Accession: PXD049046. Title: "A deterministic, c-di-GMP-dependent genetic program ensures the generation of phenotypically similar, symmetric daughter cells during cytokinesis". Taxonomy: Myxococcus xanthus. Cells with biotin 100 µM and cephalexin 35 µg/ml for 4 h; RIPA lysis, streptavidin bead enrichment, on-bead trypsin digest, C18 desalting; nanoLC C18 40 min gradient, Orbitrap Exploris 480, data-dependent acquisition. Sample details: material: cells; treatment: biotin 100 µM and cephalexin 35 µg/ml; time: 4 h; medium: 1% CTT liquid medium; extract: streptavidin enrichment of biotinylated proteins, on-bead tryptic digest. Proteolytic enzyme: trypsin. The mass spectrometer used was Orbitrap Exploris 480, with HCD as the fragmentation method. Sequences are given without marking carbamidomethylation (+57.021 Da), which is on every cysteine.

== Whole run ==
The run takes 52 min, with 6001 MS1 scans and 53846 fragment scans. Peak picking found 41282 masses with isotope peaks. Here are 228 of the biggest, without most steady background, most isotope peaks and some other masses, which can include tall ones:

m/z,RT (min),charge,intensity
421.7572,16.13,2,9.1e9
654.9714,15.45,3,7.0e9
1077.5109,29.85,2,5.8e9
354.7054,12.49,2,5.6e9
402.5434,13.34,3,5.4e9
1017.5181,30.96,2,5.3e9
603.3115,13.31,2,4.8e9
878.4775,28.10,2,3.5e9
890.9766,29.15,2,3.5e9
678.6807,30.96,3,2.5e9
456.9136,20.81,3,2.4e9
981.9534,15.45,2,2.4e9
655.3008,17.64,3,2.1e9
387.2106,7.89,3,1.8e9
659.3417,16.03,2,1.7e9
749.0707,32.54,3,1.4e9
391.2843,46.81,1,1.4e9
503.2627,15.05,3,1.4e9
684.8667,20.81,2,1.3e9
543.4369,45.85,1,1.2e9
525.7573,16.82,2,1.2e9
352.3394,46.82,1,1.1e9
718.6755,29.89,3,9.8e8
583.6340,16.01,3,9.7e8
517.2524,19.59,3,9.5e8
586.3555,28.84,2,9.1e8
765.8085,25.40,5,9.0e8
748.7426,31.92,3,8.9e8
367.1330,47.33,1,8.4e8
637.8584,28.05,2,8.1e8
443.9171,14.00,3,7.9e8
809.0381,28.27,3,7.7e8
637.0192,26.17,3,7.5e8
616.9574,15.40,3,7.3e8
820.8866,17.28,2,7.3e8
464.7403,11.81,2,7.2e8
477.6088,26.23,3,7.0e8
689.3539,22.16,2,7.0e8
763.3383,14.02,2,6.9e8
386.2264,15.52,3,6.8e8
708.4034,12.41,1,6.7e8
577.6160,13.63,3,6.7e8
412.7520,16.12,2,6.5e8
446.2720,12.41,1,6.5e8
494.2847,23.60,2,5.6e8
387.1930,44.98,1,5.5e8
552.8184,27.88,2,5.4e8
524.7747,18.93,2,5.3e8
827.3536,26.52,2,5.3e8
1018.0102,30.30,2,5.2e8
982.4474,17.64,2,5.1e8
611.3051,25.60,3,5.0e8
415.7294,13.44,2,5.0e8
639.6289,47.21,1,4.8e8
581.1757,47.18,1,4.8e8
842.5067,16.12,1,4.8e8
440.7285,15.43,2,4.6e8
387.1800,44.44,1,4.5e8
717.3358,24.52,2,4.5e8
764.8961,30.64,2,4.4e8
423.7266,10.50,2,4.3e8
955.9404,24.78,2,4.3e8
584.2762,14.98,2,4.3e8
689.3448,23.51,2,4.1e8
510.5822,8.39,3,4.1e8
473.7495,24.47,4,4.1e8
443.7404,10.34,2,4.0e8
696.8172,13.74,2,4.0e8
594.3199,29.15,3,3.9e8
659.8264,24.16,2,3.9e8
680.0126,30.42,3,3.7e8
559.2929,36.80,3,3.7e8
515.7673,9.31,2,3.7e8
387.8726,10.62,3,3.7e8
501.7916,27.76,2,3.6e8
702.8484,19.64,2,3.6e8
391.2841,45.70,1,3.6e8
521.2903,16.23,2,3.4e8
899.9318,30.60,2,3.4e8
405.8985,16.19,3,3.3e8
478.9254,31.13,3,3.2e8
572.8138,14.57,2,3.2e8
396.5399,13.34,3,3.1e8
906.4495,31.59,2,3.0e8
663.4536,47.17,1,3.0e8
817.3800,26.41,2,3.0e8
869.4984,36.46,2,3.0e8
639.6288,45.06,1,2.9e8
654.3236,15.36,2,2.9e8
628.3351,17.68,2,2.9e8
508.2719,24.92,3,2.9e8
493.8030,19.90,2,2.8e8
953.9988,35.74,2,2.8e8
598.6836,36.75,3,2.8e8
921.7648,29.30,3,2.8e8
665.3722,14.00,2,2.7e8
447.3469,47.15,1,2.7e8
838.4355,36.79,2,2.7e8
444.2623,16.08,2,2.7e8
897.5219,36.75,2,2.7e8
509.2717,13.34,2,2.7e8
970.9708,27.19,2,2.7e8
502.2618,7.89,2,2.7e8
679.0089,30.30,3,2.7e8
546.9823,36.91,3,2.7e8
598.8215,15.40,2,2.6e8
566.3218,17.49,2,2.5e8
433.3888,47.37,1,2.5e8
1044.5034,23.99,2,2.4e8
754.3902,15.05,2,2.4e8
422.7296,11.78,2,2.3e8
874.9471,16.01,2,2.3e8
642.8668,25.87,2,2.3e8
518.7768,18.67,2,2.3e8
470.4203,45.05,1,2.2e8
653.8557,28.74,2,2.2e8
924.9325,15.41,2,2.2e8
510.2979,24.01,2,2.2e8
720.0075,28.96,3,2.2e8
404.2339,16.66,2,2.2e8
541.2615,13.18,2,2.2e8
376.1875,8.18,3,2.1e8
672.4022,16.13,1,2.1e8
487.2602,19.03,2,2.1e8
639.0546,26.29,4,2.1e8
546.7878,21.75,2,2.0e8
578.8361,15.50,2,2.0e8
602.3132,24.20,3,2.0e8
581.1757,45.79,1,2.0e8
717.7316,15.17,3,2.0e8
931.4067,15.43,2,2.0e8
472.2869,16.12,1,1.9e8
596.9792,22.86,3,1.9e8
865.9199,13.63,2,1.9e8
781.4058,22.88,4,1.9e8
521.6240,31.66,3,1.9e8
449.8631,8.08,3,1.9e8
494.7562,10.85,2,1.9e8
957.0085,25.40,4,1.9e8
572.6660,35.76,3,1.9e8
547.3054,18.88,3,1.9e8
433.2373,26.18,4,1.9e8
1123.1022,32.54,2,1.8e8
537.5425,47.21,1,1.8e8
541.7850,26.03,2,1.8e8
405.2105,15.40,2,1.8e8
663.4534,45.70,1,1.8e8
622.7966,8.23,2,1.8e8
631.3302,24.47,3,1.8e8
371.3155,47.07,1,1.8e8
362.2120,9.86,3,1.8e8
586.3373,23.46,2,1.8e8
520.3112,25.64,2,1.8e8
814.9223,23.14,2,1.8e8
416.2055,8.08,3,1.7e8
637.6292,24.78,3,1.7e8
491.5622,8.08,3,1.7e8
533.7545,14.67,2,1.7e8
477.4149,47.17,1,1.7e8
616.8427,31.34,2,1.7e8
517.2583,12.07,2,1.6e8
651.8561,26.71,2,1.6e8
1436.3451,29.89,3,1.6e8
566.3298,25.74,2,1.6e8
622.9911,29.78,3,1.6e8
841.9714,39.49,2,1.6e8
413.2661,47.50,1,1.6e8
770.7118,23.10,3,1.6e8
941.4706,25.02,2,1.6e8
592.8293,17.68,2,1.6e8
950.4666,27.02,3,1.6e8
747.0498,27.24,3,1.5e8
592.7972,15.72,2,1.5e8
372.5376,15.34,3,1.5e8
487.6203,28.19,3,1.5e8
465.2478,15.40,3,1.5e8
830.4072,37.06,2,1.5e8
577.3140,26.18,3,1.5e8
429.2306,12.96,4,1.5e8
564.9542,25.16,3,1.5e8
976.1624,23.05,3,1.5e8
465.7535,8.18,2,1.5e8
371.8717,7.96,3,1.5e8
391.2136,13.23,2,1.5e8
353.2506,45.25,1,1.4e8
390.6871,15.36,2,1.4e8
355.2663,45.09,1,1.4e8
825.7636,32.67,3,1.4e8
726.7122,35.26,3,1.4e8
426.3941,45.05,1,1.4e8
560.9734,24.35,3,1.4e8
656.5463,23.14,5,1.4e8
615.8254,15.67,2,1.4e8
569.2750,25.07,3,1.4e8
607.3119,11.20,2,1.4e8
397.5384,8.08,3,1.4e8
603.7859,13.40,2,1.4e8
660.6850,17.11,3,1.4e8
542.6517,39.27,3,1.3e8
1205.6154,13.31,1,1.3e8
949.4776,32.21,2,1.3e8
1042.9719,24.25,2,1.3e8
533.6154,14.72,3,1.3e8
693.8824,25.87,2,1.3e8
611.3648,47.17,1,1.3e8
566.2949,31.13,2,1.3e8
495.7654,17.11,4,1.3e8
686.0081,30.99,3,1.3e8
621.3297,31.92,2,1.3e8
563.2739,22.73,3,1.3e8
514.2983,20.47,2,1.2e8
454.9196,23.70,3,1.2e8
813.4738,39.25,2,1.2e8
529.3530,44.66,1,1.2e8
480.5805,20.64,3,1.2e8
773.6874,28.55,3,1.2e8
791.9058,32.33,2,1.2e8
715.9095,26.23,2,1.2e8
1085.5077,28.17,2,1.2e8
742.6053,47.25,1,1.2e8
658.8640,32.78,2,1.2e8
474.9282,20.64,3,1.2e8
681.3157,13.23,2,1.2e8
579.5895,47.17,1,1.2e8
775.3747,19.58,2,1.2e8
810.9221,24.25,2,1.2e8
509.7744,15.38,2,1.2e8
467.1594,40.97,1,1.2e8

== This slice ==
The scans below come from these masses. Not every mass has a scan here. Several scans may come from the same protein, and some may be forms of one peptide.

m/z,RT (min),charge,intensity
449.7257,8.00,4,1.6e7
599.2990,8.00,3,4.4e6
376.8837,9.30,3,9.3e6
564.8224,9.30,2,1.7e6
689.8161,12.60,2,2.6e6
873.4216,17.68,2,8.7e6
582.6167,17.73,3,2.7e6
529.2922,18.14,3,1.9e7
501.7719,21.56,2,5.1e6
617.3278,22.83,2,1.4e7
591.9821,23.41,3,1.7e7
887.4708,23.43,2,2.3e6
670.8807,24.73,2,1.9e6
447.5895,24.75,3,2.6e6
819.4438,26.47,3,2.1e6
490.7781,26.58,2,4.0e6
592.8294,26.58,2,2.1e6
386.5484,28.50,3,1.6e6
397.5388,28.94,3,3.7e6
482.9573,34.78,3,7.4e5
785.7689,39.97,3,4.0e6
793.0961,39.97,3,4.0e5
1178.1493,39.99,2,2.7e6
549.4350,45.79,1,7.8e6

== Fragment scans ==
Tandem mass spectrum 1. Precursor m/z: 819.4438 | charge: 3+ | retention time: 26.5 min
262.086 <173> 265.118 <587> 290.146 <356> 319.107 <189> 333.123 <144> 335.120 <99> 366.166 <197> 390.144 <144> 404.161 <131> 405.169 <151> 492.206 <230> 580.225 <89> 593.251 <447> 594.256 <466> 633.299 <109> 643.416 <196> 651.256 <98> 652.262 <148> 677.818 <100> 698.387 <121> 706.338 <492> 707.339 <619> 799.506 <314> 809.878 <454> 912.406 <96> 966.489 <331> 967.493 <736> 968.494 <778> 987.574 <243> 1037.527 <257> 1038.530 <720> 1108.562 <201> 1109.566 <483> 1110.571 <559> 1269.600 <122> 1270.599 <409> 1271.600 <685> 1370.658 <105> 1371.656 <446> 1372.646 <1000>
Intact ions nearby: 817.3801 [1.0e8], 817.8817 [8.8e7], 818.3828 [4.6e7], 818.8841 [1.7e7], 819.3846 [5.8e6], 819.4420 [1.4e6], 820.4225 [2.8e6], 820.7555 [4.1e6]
Fragment matches:
- 643.416: y7
- 799.506: y9
- 987.574: y11
Top hit: LKPGGTIVENTSGNTGMGVALAAAVK (60%)

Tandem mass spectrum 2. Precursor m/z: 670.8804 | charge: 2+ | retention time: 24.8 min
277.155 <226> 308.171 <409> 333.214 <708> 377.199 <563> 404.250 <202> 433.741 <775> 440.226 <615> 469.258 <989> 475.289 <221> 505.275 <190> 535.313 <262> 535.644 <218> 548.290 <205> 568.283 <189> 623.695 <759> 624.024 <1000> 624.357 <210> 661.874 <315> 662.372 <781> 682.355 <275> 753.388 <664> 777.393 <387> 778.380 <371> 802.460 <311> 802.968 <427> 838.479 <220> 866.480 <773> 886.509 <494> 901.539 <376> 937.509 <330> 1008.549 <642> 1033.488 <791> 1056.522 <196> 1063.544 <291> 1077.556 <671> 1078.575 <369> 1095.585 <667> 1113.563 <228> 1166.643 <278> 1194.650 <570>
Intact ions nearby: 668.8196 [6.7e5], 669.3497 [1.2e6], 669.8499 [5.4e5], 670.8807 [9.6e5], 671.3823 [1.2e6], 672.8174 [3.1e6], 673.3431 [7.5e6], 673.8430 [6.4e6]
Fragment matches:
- 308.171: b3-NH3
- 333.214: y3
- 377.199: b7^2
- 404.250: y4
- 433.741: b8^2
- 440.226: b4
- 469.258: b9^2
- 475.289: y5
- 548.290: b11^2
- 661.874: precursor-H2O^2
- 662.372: precursor-NH3^2
- 682.355: b6
- 753.388: b7
- 838.479: a8
- 866.480: b8
- 901.539: y9
- 937.509: b9
- 1008.549: b10
- 1077.556: b11-H2O
- 1095.585: b11
- 1166.643: y12-H2O
- 1194.650: b12
Top hit: RAPDIEALAASVK (99%)

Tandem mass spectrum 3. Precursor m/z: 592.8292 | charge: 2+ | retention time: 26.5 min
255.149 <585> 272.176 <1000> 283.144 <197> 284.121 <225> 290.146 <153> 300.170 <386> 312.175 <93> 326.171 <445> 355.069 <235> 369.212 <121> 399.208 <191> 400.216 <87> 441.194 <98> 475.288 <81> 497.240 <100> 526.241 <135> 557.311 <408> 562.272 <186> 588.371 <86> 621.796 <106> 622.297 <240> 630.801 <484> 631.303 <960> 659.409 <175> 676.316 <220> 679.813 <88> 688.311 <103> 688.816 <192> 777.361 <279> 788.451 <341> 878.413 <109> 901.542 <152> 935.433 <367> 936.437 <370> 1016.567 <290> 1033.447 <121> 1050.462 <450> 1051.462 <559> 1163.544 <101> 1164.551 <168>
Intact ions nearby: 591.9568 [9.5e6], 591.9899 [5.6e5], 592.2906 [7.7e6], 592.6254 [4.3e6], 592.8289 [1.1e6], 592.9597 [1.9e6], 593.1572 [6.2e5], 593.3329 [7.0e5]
Compared with scan 2, this peptide measures about 156.10 Da lighter. Shared peaks include scan 2's y5 and y9. Moved by the same mass: scan 2's b4 to 284.121 (b3 here).
Fragment matches:
- 284.121: b3
- 475.288: y5
- 557.311: y11^2
- 588.371: y6
- 659.409: y7
- 788.451: y8
- 901.542: y9
- 1016.567: y10
Top hit: APDIEALAASVK (99%)
Probably co-isolated: WLVDPLDGTTNYSHR (3+, m/z 591.96): b2 300.170, y3 399.208, y4 562.272, y5 676.316, y6 777.361, y7 878.413, y8 935.433, y9 1050.462, y10 1163.544

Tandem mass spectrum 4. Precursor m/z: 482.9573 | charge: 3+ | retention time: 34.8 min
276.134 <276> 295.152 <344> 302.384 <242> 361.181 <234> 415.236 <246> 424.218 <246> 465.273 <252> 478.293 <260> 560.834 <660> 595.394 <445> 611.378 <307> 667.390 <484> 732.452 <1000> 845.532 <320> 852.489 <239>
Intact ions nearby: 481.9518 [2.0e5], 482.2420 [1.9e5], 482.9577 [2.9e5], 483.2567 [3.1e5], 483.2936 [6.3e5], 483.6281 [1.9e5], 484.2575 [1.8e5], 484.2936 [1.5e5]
Fragment matches:
- 276.134: int(FQ)
- 560.834: y9^2
- 595.394: y5
- 667.390: y11^2
- 732.452: y6
- 845.532: y7
Top hit: LNVFQIHLPPLR (90%)

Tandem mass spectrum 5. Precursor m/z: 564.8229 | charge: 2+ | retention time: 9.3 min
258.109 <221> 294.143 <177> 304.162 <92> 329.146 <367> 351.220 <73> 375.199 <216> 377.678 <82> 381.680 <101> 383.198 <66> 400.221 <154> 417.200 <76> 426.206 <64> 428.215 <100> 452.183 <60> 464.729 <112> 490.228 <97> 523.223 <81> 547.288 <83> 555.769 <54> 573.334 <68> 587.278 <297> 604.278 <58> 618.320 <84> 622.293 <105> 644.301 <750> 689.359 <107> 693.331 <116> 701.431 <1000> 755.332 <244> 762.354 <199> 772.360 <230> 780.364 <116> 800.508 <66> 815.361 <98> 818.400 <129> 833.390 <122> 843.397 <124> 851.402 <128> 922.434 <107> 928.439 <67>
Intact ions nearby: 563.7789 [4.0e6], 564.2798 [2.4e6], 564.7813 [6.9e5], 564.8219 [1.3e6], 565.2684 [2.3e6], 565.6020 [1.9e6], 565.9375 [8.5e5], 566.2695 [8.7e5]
Fragment matches:
- 258.109: b3
- 329.146: b4
- 351.220: y6^2
- 400.221: a5
- 428.215: b5
- 701.431: y6
- 800.508: y7
Top hit: AGEAVPVTTRK (90%)
Probably co-isolated: EQHGAVASAAQGPDAER (3+, m/z 565.27): y2 304.162, y3 375.199, y4 490.228, b5 523.223, y5 587.278, b6 622.293, y6 644.301, b7 693.331, y7 772.360, b8 780.364, y8 843.397, b9 851.402, b10 922.434

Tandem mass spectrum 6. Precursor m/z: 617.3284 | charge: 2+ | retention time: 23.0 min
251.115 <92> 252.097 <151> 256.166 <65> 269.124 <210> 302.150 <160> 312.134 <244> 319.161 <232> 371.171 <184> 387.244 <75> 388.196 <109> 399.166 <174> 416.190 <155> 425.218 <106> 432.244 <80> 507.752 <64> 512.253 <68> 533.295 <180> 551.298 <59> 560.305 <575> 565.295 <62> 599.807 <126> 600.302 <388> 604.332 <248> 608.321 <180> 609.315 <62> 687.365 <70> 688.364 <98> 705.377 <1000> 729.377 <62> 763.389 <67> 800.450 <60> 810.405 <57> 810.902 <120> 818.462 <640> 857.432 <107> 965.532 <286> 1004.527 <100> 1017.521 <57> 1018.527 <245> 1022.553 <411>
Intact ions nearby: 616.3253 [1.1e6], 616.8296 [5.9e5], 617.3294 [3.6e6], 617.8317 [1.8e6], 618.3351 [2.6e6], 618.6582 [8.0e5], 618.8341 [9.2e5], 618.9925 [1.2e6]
Fragment matches:
- 251.115: b3-H2O
- 252.097: b3-NH3
- 269.124: b3
- 302.150: int(PGF)
- 319.161: y3
- 388.196: a4
- 399.166: b4-NH3
- 416.190: b4
- 432.244: y4
- 512.253: b5-NH3
- 533.295: y5
- 551.298: y11-H2O^2
- 560.305: y11^2
- 604.332: y6
- 608.321: precursor-H2O^2
- 687.365: y7-H2O
- 705.377: y7
- 800.450: y8-H2O
- 818.462: y8
- 965.532: y9
- 1022.553: y10
Top hit: NPGFITATIDGK (99%)

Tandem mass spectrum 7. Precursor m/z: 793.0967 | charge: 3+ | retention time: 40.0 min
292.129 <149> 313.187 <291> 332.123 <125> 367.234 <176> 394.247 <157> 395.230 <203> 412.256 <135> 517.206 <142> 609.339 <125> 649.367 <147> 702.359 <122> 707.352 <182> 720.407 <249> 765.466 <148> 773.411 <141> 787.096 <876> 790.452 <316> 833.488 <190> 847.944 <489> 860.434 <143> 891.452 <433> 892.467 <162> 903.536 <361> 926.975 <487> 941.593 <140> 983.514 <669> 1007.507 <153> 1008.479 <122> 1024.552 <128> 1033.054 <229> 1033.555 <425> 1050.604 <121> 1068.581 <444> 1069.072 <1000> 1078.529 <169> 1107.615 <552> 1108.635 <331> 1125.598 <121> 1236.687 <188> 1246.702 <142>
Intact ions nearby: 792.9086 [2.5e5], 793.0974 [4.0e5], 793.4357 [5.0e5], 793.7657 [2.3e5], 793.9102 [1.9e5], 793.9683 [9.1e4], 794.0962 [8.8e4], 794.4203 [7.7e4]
Fragment matches:
- 313.187: b3
- 394.247: b4-H2O
- 395.230: b4-NH3
- 412.256: b4
- 649.367: y6
- 707.352: y13^2
- 720.407: y7
- 787.096: precursor-H2O^3
- 833.488: y8
- 847.944: y16^2
- 891.452: y17^2
- 926.975: y18^2
- 983.514: y19^2
- 1033.054: y20^2
- 1033.555: y20^2 iso1
- 1068.581: y21^2
Top hit: QLAVLASPLASNEDLLAGLNFAK plus a sodium ion in place of a proton (+21.982 Da), site not determined (40%)

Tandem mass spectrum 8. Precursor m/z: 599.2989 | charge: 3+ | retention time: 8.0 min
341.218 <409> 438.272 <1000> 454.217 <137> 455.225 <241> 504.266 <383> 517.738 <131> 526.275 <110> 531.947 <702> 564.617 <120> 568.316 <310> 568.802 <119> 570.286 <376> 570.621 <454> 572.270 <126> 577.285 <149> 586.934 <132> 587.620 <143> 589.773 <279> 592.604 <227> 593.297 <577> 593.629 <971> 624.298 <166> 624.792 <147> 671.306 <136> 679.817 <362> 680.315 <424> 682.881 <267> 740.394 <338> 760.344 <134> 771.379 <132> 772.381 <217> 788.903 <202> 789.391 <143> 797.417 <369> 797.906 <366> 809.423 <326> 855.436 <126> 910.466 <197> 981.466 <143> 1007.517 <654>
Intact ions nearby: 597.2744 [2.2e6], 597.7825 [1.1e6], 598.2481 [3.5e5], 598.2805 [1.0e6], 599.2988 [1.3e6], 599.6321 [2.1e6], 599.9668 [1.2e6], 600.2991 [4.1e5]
Fragment matches:
- 341.218: y3
- 438.272: y4
- 504.266: y10^2
- 531.947: y15^3
- 568.316: y11^2
- 570.286: y16^3
- 570.621: y16^3 iso1
- 593.297: precursor-H2O^3
- 593.629: precursor-NH3^3
- 671.306: b13-NH3^2
- 679.817: b13^2
- 680.315: b13^2 iso1
- 682.881: y13^2
- 740.394: y14^2
- 788.903: y15-NH3^2
- 797.417: y15^2
- 809.423: y8
- 910.466: y9
- 1007.517: y10
Top hit: SDNDTKKPTGDAQPPPK (99%)

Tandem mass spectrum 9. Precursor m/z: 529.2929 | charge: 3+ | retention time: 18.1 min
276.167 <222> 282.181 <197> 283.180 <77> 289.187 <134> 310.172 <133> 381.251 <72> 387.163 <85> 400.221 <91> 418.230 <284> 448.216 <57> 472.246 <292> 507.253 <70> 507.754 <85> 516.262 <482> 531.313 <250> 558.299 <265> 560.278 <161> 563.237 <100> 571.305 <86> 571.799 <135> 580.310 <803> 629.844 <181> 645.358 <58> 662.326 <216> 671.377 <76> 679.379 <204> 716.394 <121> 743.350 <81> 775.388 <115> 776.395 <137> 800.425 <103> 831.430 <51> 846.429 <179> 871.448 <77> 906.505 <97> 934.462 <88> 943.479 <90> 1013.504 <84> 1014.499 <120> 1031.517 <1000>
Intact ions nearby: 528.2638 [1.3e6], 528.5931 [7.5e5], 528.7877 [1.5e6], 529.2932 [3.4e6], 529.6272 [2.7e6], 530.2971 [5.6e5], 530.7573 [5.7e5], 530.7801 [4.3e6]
Fragment matches:
- 289.187: y3
- 310.172: b3-H2O
- 400.221: y4-H2O
- 418.230: y4
- 507.253: y10-H2O^2
- 507.754: y10-NH3^2
- 516.262: y10^2
- 531.313: y5
- 571.305: y11-H2O^2
- 571.799: y11-NH3^2
- 580.310: y11^2
- 629.844: y12^2
- 679.379: y13^2
- 776.395: y7
- 906.505: b9-H2O
- 934.462: y9
- 1013.504: y10-H2O
- 1014.499: y10-NH3
- 1031.517: y10
Top hit: EVVVKPGTNMIEAAK (99%)

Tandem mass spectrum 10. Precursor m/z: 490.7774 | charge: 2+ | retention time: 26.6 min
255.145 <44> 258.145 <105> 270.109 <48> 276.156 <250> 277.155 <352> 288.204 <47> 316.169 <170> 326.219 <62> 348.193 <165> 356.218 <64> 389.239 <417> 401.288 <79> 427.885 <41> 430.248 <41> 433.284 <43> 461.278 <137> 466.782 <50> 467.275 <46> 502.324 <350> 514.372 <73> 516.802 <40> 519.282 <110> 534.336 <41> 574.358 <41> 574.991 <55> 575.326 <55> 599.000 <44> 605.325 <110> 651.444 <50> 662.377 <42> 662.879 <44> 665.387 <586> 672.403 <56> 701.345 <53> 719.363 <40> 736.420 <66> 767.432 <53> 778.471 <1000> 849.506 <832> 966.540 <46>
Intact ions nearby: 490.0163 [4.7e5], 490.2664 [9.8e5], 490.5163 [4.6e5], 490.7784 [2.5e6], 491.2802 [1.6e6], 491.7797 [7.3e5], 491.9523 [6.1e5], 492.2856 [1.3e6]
Fragment matches:
- 258.145: y2-H2O
- 276.156: y2
- 277.155: int(LY)
- 316.169: b3
- 348.193: int(ALY)
- 356.218: int(ILE)
- 389.239: y3
- 461.278: int(ALYI)
- 502.324: y4
- 519.282: int(YILE)
- 665.387: y5
- 778.471: y6
- 849.506: y7
Top hit: MALYILEK (99%)

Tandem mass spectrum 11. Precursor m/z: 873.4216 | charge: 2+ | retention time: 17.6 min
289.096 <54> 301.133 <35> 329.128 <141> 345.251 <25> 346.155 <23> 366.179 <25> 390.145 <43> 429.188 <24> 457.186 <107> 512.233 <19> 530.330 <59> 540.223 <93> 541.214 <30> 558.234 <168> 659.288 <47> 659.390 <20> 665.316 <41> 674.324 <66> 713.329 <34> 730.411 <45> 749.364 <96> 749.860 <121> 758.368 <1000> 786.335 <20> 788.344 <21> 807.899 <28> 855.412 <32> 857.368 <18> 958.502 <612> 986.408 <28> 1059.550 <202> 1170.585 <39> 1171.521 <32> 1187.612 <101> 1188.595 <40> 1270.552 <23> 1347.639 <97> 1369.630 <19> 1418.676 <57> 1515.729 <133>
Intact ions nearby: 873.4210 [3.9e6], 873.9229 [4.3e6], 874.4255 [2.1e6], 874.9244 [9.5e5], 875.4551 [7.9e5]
Fragment matches:
- 289.096: int(CQ)
- 329.128: int(PAC)
- 345.251: y3
- 390.145: int(CQT)
- 457.186: int(PACQ)
- 530.330: y5
- 558.234: int(PACQT)
- 665.316: y12-H2O^2
- 674.324: y12^2
- 730.411: y7
- 749.364: y14-H2O^2
- 749.860: y14-NH3^2
- 758.368: y14^2
- 788.344: b7
- 807.899: y15^2
- 958.502: y9
- 1059.550: y10
- 1170.585: y11-NH3
- 1187.612: y11
- 1347.639: y12
- 1418.676: y13
- 1515.729: y14
Top hit: MVPACQTPMAEGQVVK (99%)

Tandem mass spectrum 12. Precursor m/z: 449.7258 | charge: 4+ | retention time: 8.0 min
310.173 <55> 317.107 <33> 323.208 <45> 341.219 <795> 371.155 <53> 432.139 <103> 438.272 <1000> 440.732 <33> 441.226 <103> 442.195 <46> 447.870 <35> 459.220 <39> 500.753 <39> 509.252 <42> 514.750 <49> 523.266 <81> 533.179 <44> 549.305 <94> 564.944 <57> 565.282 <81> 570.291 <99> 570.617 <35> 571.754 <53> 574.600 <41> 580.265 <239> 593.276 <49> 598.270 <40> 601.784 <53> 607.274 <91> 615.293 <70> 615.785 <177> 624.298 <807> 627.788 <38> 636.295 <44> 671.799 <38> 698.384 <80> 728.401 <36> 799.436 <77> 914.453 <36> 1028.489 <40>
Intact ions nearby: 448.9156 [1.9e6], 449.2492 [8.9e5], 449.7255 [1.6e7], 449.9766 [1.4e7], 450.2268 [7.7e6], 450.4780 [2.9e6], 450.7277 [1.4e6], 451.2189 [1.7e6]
Same neutral mass as scan 8, at another charge and at about the same time. The peaks in common include that scan's y3, y4 and y16^3.
Fragment matches:
- 317.107: b3
- 323.208: y3-H2O
- 341.219: y3
- 371.155: int(PTGD)
- 432.139: b4
- 438.272: y4
- 442.195: int(PTGDA)
- 459.220: int(NDTK)
- 533.179: b5
- 549.305: y5-NH3
- 570.291: y16^3
- 571.754: b11-NH3^2
- 580.265: b11^2
- 607.274: b12-NH3^2
- 615.785: b12^2
Top hit: SDNDTKKPTGDAQPPPK (99%)

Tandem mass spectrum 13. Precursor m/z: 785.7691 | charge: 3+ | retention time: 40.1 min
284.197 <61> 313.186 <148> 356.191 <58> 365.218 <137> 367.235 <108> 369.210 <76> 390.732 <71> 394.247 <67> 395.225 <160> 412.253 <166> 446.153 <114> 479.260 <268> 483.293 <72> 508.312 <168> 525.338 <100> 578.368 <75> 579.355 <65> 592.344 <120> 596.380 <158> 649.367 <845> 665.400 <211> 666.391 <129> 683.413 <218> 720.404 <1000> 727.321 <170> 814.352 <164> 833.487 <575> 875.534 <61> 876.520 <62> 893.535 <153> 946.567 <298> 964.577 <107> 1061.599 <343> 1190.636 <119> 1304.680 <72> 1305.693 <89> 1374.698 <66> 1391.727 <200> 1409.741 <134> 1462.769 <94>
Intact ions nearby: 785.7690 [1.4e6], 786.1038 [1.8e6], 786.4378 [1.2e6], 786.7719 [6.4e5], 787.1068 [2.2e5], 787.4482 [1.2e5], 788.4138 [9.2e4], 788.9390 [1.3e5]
Fragment matches:
- 284.197: int(LAV)
- 313.186: b3
- 356.191: int(AGLN)
- 365.218: y3
- 369.210: int(LASP)
- 394.247: b4-H2O
- 395.225: b4-NH3
- 412.253: b4
- 446.153: int(SNED)
- 479.260: y4
- 508.312: b5-NH3
- 525.338: b5
- 578.368: b6-H2O
- 579.355: b6-NH3
- 592.344: y5
- 596.380: b6
- 649.367: y6
- 665.400: b7-H2O
- 666.391: b7-NH3
- 683.413: b7
- 720.404: y7
- 833.487: y8
- 875.534: b9-H2O
- 876.520: b9-NH3
- 893.535: b9
- 946.567: y9
- 964.577: b10
- 1061.599: y10
- 1190.636: y11
- 1304.680: y12
- 1305.693: y12 iso1
- 1374.698: y13-NH3
- 1391.727: y13
- 1409.741: b14
- 1462.769: y14
Top hit: QLAVLASPLASNEDLLAGLNFAK (99%)

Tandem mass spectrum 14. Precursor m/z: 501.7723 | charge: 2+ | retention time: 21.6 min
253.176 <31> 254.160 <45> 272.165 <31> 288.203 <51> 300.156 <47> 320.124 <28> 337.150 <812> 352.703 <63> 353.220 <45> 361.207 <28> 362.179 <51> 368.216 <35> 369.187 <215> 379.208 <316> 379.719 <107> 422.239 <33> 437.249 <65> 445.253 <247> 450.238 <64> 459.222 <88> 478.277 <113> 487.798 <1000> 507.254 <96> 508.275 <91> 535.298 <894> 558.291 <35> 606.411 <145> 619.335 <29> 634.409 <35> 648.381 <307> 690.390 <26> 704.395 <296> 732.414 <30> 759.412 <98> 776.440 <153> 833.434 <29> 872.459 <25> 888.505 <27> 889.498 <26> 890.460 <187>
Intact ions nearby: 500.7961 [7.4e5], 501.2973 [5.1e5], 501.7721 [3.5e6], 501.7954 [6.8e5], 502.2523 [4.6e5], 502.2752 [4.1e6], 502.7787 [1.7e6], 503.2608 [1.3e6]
Fragment matches:
- 337.150: b3-H2O
- 362.179: y3-NH3
- 379.208: y3
- 437.249: y8^2
- 450.238: b4-H2O
- 478.277: y4
- 507.254: b5-H2O
- 535.298: y5
- 648.381: y6
- 759.412: y7-NH3
- 776.440: y7
Top hit: EPQLGVFGR (99%)
Probably co-isolated: LGEPVFDVK (2+, m/z 502.28): b3 300.156, y3 361.207, y4 508.275, y6 704.395, y7 833.434, y8 890.460

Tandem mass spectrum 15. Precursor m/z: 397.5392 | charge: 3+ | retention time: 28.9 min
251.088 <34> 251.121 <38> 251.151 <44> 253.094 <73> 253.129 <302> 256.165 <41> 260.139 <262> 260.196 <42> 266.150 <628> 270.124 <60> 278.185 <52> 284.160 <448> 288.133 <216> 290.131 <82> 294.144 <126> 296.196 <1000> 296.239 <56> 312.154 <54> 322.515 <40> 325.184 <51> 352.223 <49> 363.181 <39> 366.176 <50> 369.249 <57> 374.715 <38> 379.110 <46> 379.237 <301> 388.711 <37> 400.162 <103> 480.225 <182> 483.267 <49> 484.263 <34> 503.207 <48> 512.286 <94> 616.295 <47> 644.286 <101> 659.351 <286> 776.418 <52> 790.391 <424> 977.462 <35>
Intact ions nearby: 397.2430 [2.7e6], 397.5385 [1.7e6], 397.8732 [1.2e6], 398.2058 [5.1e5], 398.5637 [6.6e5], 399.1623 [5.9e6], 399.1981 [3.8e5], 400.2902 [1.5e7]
Fragment matches:
- 260.196: y2
- 480.225: y7-NH3^2
- 512.286: y4
- 659.351: y5
- 790.391: y6
Top hit: LTWMFDHLK (98%)

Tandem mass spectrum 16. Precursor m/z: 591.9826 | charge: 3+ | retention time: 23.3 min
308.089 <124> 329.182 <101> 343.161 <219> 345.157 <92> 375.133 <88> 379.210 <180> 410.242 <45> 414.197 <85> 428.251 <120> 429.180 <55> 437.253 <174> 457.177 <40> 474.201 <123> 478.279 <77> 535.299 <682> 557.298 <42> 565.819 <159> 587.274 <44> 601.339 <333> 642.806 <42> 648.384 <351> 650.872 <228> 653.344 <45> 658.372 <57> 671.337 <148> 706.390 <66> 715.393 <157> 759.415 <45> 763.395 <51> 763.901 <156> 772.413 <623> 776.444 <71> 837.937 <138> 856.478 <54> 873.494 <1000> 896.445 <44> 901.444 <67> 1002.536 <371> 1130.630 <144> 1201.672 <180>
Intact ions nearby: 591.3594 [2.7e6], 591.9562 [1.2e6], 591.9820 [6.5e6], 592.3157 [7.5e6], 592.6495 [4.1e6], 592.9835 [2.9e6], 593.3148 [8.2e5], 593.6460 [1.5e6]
Relative to scan 14, this peptide measures about 771.40 Da heavier. Shared peaks include scan 14's y3, y4, y5, y6, y7 and y8^2.
Fragment matches:
- 329.182: int(AKE)
- 343.161: int(NEV)
- 345.157: b3
- 375.133: int(MNE)
- 379.210: y3
- 414.197: int(NEVA)
- 428.251: int(EVAK)
- 437.253: y8^2
- 457.177: b4-NH3
- 474.201: b4
- 478.279: y4
- 535.299: y5
- 565.819: y10^2
- 601.339: y11^2
- 648.384: y6
- 650.872: y12^2
- 706.390: y13-H2O^2
- 715.393: y13^2
- 759.415: y7-NH3
- 763.395: b14-NH3^2
- 763.901: y14-NH3^2
- 776.444: y7
- 837.937: y15^2
- 873.494: y8
- 901.444: b8
- 1002.536: y9
- 1130.630: y10
- 1201.672: y11
Top hit: VMNEVAKEPQLGVFGR (99%)

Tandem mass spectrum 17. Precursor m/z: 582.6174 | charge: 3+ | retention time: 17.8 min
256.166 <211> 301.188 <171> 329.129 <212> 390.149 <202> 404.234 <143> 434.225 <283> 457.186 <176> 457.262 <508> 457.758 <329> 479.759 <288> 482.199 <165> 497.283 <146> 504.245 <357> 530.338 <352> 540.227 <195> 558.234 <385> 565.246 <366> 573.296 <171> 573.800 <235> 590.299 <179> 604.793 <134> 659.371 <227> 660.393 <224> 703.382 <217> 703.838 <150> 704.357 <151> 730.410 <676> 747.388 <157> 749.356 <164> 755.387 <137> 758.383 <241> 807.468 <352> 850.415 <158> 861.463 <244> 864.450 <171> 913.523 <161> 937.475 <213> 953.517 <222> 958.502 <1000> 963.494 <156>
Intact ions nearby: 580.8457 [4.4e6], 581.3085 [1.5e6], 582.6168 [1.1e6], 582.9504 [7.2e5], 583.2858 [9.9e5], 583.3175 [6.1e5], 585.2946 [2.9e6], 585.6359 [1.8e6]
Same neutral mass as scan 11, at another charge and at about the same time. The peaks in common include scan 11's y5, y7, y9 and y14^2.
Fragment matches:
- 329.129: int(PAC)
- 390.149: int(CQT)
- 457.186: int(PACQ)
- 479.759: y9^2
- 530.338: y5
- 659.371: y6
- 730.410: y7
- 749.356: y14-H2O^2
- 758.383: y14^2
- 861.463: y8
- 958.502: y9
Top hit: MVPACQTPMAEGQVVK (90%)

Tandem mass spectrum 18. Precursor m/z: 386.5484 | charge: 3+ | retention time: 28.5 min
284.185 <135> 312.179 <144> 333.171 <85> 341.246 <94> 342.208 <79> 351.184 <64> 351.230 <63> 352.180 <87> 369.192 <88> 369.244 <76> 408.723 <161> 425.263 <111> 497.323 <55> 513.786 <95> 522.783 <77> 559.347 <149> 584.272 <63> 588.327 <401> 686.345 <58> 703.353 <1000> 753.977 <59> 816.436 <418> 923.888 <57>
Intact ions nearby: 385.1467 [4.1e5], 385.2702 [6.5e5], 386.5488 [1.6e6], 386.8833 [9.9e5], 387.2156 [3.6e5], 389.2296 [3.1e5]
Fragment matches:
- 312.179: y2
- 342.208: b3
- 352.180: y5^2
- 408.723: y6^2
- 425.263: y3
- 522.783: y8^2
- 588.327: y4
- 703.353: y5
- 816.436: y6
Top hit: IDLIDYLHR (99%)

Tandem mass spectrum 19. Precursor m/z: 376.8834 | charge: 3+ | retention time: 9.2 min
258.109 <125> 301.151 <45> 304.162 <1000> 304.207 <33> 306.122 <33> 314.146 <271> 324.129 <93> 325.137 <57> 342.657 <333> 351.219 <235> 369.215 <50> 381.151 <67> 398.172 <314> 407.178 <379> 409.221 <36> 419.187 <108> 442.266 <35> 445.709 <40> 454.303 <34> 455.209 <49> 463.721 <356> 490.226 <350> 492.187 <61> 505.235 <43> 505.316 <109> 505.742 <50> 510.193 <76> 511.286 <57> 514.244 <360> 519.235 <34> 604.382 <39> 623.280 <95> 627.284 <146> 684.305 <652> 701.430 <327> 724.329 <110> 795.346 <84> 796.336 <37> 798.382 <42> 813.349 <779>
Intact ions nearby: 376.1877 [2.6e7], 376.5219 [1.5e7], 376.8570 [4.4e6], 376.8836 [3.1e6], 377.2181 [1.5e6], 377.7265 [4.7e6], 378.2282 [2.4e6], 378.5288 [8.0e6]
Same neutral mass as scan 5, at another charge and at about the same time. The peaks in common include scan 5's b3, y6 and y6^2.
Fragment matches:
- 258.109: b3
- 351.219: y6^2
- 505.316: y4
- 604.382: y5
- 701.430: y6
Top hit: AGEAVPVTTRK (90%)

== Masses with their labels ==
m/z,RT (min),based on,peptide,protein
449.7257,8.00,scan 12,SDNDTKKPTGDAQPPPK,2Fe-2S iron-sulfur cluster binding domain-containing protein (A0A7Y4ILJ2)
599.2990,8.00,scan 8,SDNDTKKPTGDAQPPPK,2Fe-2S iron-sulfur cluster binding domain-containing protein (A0A7Y4ILJ2)
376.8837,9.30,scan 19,AGEAVPVTTRK,2Fe-2S iron-sulfur cluster binding domain-containing protein (A0A7Y4ILJ2)
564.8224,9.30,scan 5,AGEAVPVTTRK,2Fe-2S iron-sulfur cluster binding domain-containing protein (A0A7Y4ILJ2)
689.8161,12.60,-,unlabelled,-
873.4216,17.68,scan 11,MVPACQTPMAEGQVVK,2Fe-2S iron-sulfur cluster binding domain-containing protein (A0A7Y4ILJ2)
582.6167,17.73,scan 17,MVPACQTPMAEGQVVK,2Fe-2S iron-sulfur cluster binding domain-containing protein (A0A7Y4ILJ2)
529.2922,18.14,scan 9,EVVVKPGTNMIEAAK,2Fe-2S iron-sulfur cluster binding domain-containing protein (A0A7Y4ILJ2)
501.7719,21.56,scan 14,EPQLGVFGR,2Fe-2S iron-sulfur cluster binding domain-containing protein (A0A7Y4ILJ2)
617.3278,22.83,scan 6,NPGFITATIDGK,2Fe-2S iron-sulfur cluster binding domain-containing protein (A0A7Y4ILJ2)
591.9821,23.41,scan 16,VMNEVAKEPQLGVFGR,2Fe-2S iron-sulfur cluster binding domain-containing protein (A0A7Y4ILJ2)
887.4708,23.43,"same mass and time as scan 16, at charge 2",VMNEVAKEPQLGVFGR,2Fe-2S iron-sulfur cluster binding domain-containing protein (A0A7Y4ILJ2)
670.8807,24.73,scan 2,RAPDIEALAASVK,glpK
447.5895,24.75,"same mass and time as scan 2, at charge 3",RAPDIEALAASVK,glpK
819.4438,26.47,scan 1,LKPGGTIVENTSGNTGMGVALAAAVK (uncertain),"Cystathionine beta-synthase (Q1DAQ3), if the peptide is right"
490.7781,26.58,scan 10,MALYILEK,Cystathionine beta-synthase (Q1DAQ3)
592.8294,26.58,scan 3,APDIEALAASVK,glpK
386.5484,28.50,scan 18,IDLIDYLHR,Cystathionine beta-synthase (Q1DAQ3)
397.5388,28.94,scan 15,LTWMFDHLK,glpK
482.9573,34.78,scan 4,LNVFQIHLPPLR,Mutant NtrC-like activator (Q6VMT3)
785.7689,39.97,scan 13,QLAVLASPLASNEDLLAGLNFAK,2Fe-2S iron-sulfur cluster binding domain-containing protein (A0A7Y4ILJ2)
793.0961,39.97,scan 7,QLAVLASPLASNEDLLAGLNFAK with a sodium ion in place of a proton (+21.982 Da); the site is not settled (only a guess),"2Fe-2S iron-sulfur cluster binding domain-containing protein (A0A7Y4ILJ2), if the peptide is right"
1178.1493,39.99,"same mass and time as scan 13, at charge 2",QLAVLASPLASNEDLLAGLNFAK,2Fe-2S iron-sulfur cluster binding domain-containing protein (A0A7Y4ILJ2)
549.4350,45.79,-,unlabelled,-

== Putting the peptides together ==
- Scans 2, 3 and 15: 3 peptides of Glycerol kinase (glpK, Q1CXI5). These scans cover residues 142-150 and 328-340 of its 496 residues.
- Scans 5, 6, 8, 9, 11, 12, 13, 14, 16, 17 and 19: 8 peptides of 2Fe-2S iron-sulfur cluster binding domain-containing protein (HNV28_23970, A0A7Y4ILJ2). These scans cover residues 2-18, 72-98, 132-147, 230-245, 359-369 and 387-409 of its 626 residues. Scan 7 may belong here too.
- Scans 10 and 18: 2 peptides of Cystathionine beta-synthase (MXAN_2041, Q1DAQ3). These scans cover residues 47-54 and 444-452 of its 455 residues. Scan 1 may belong here too.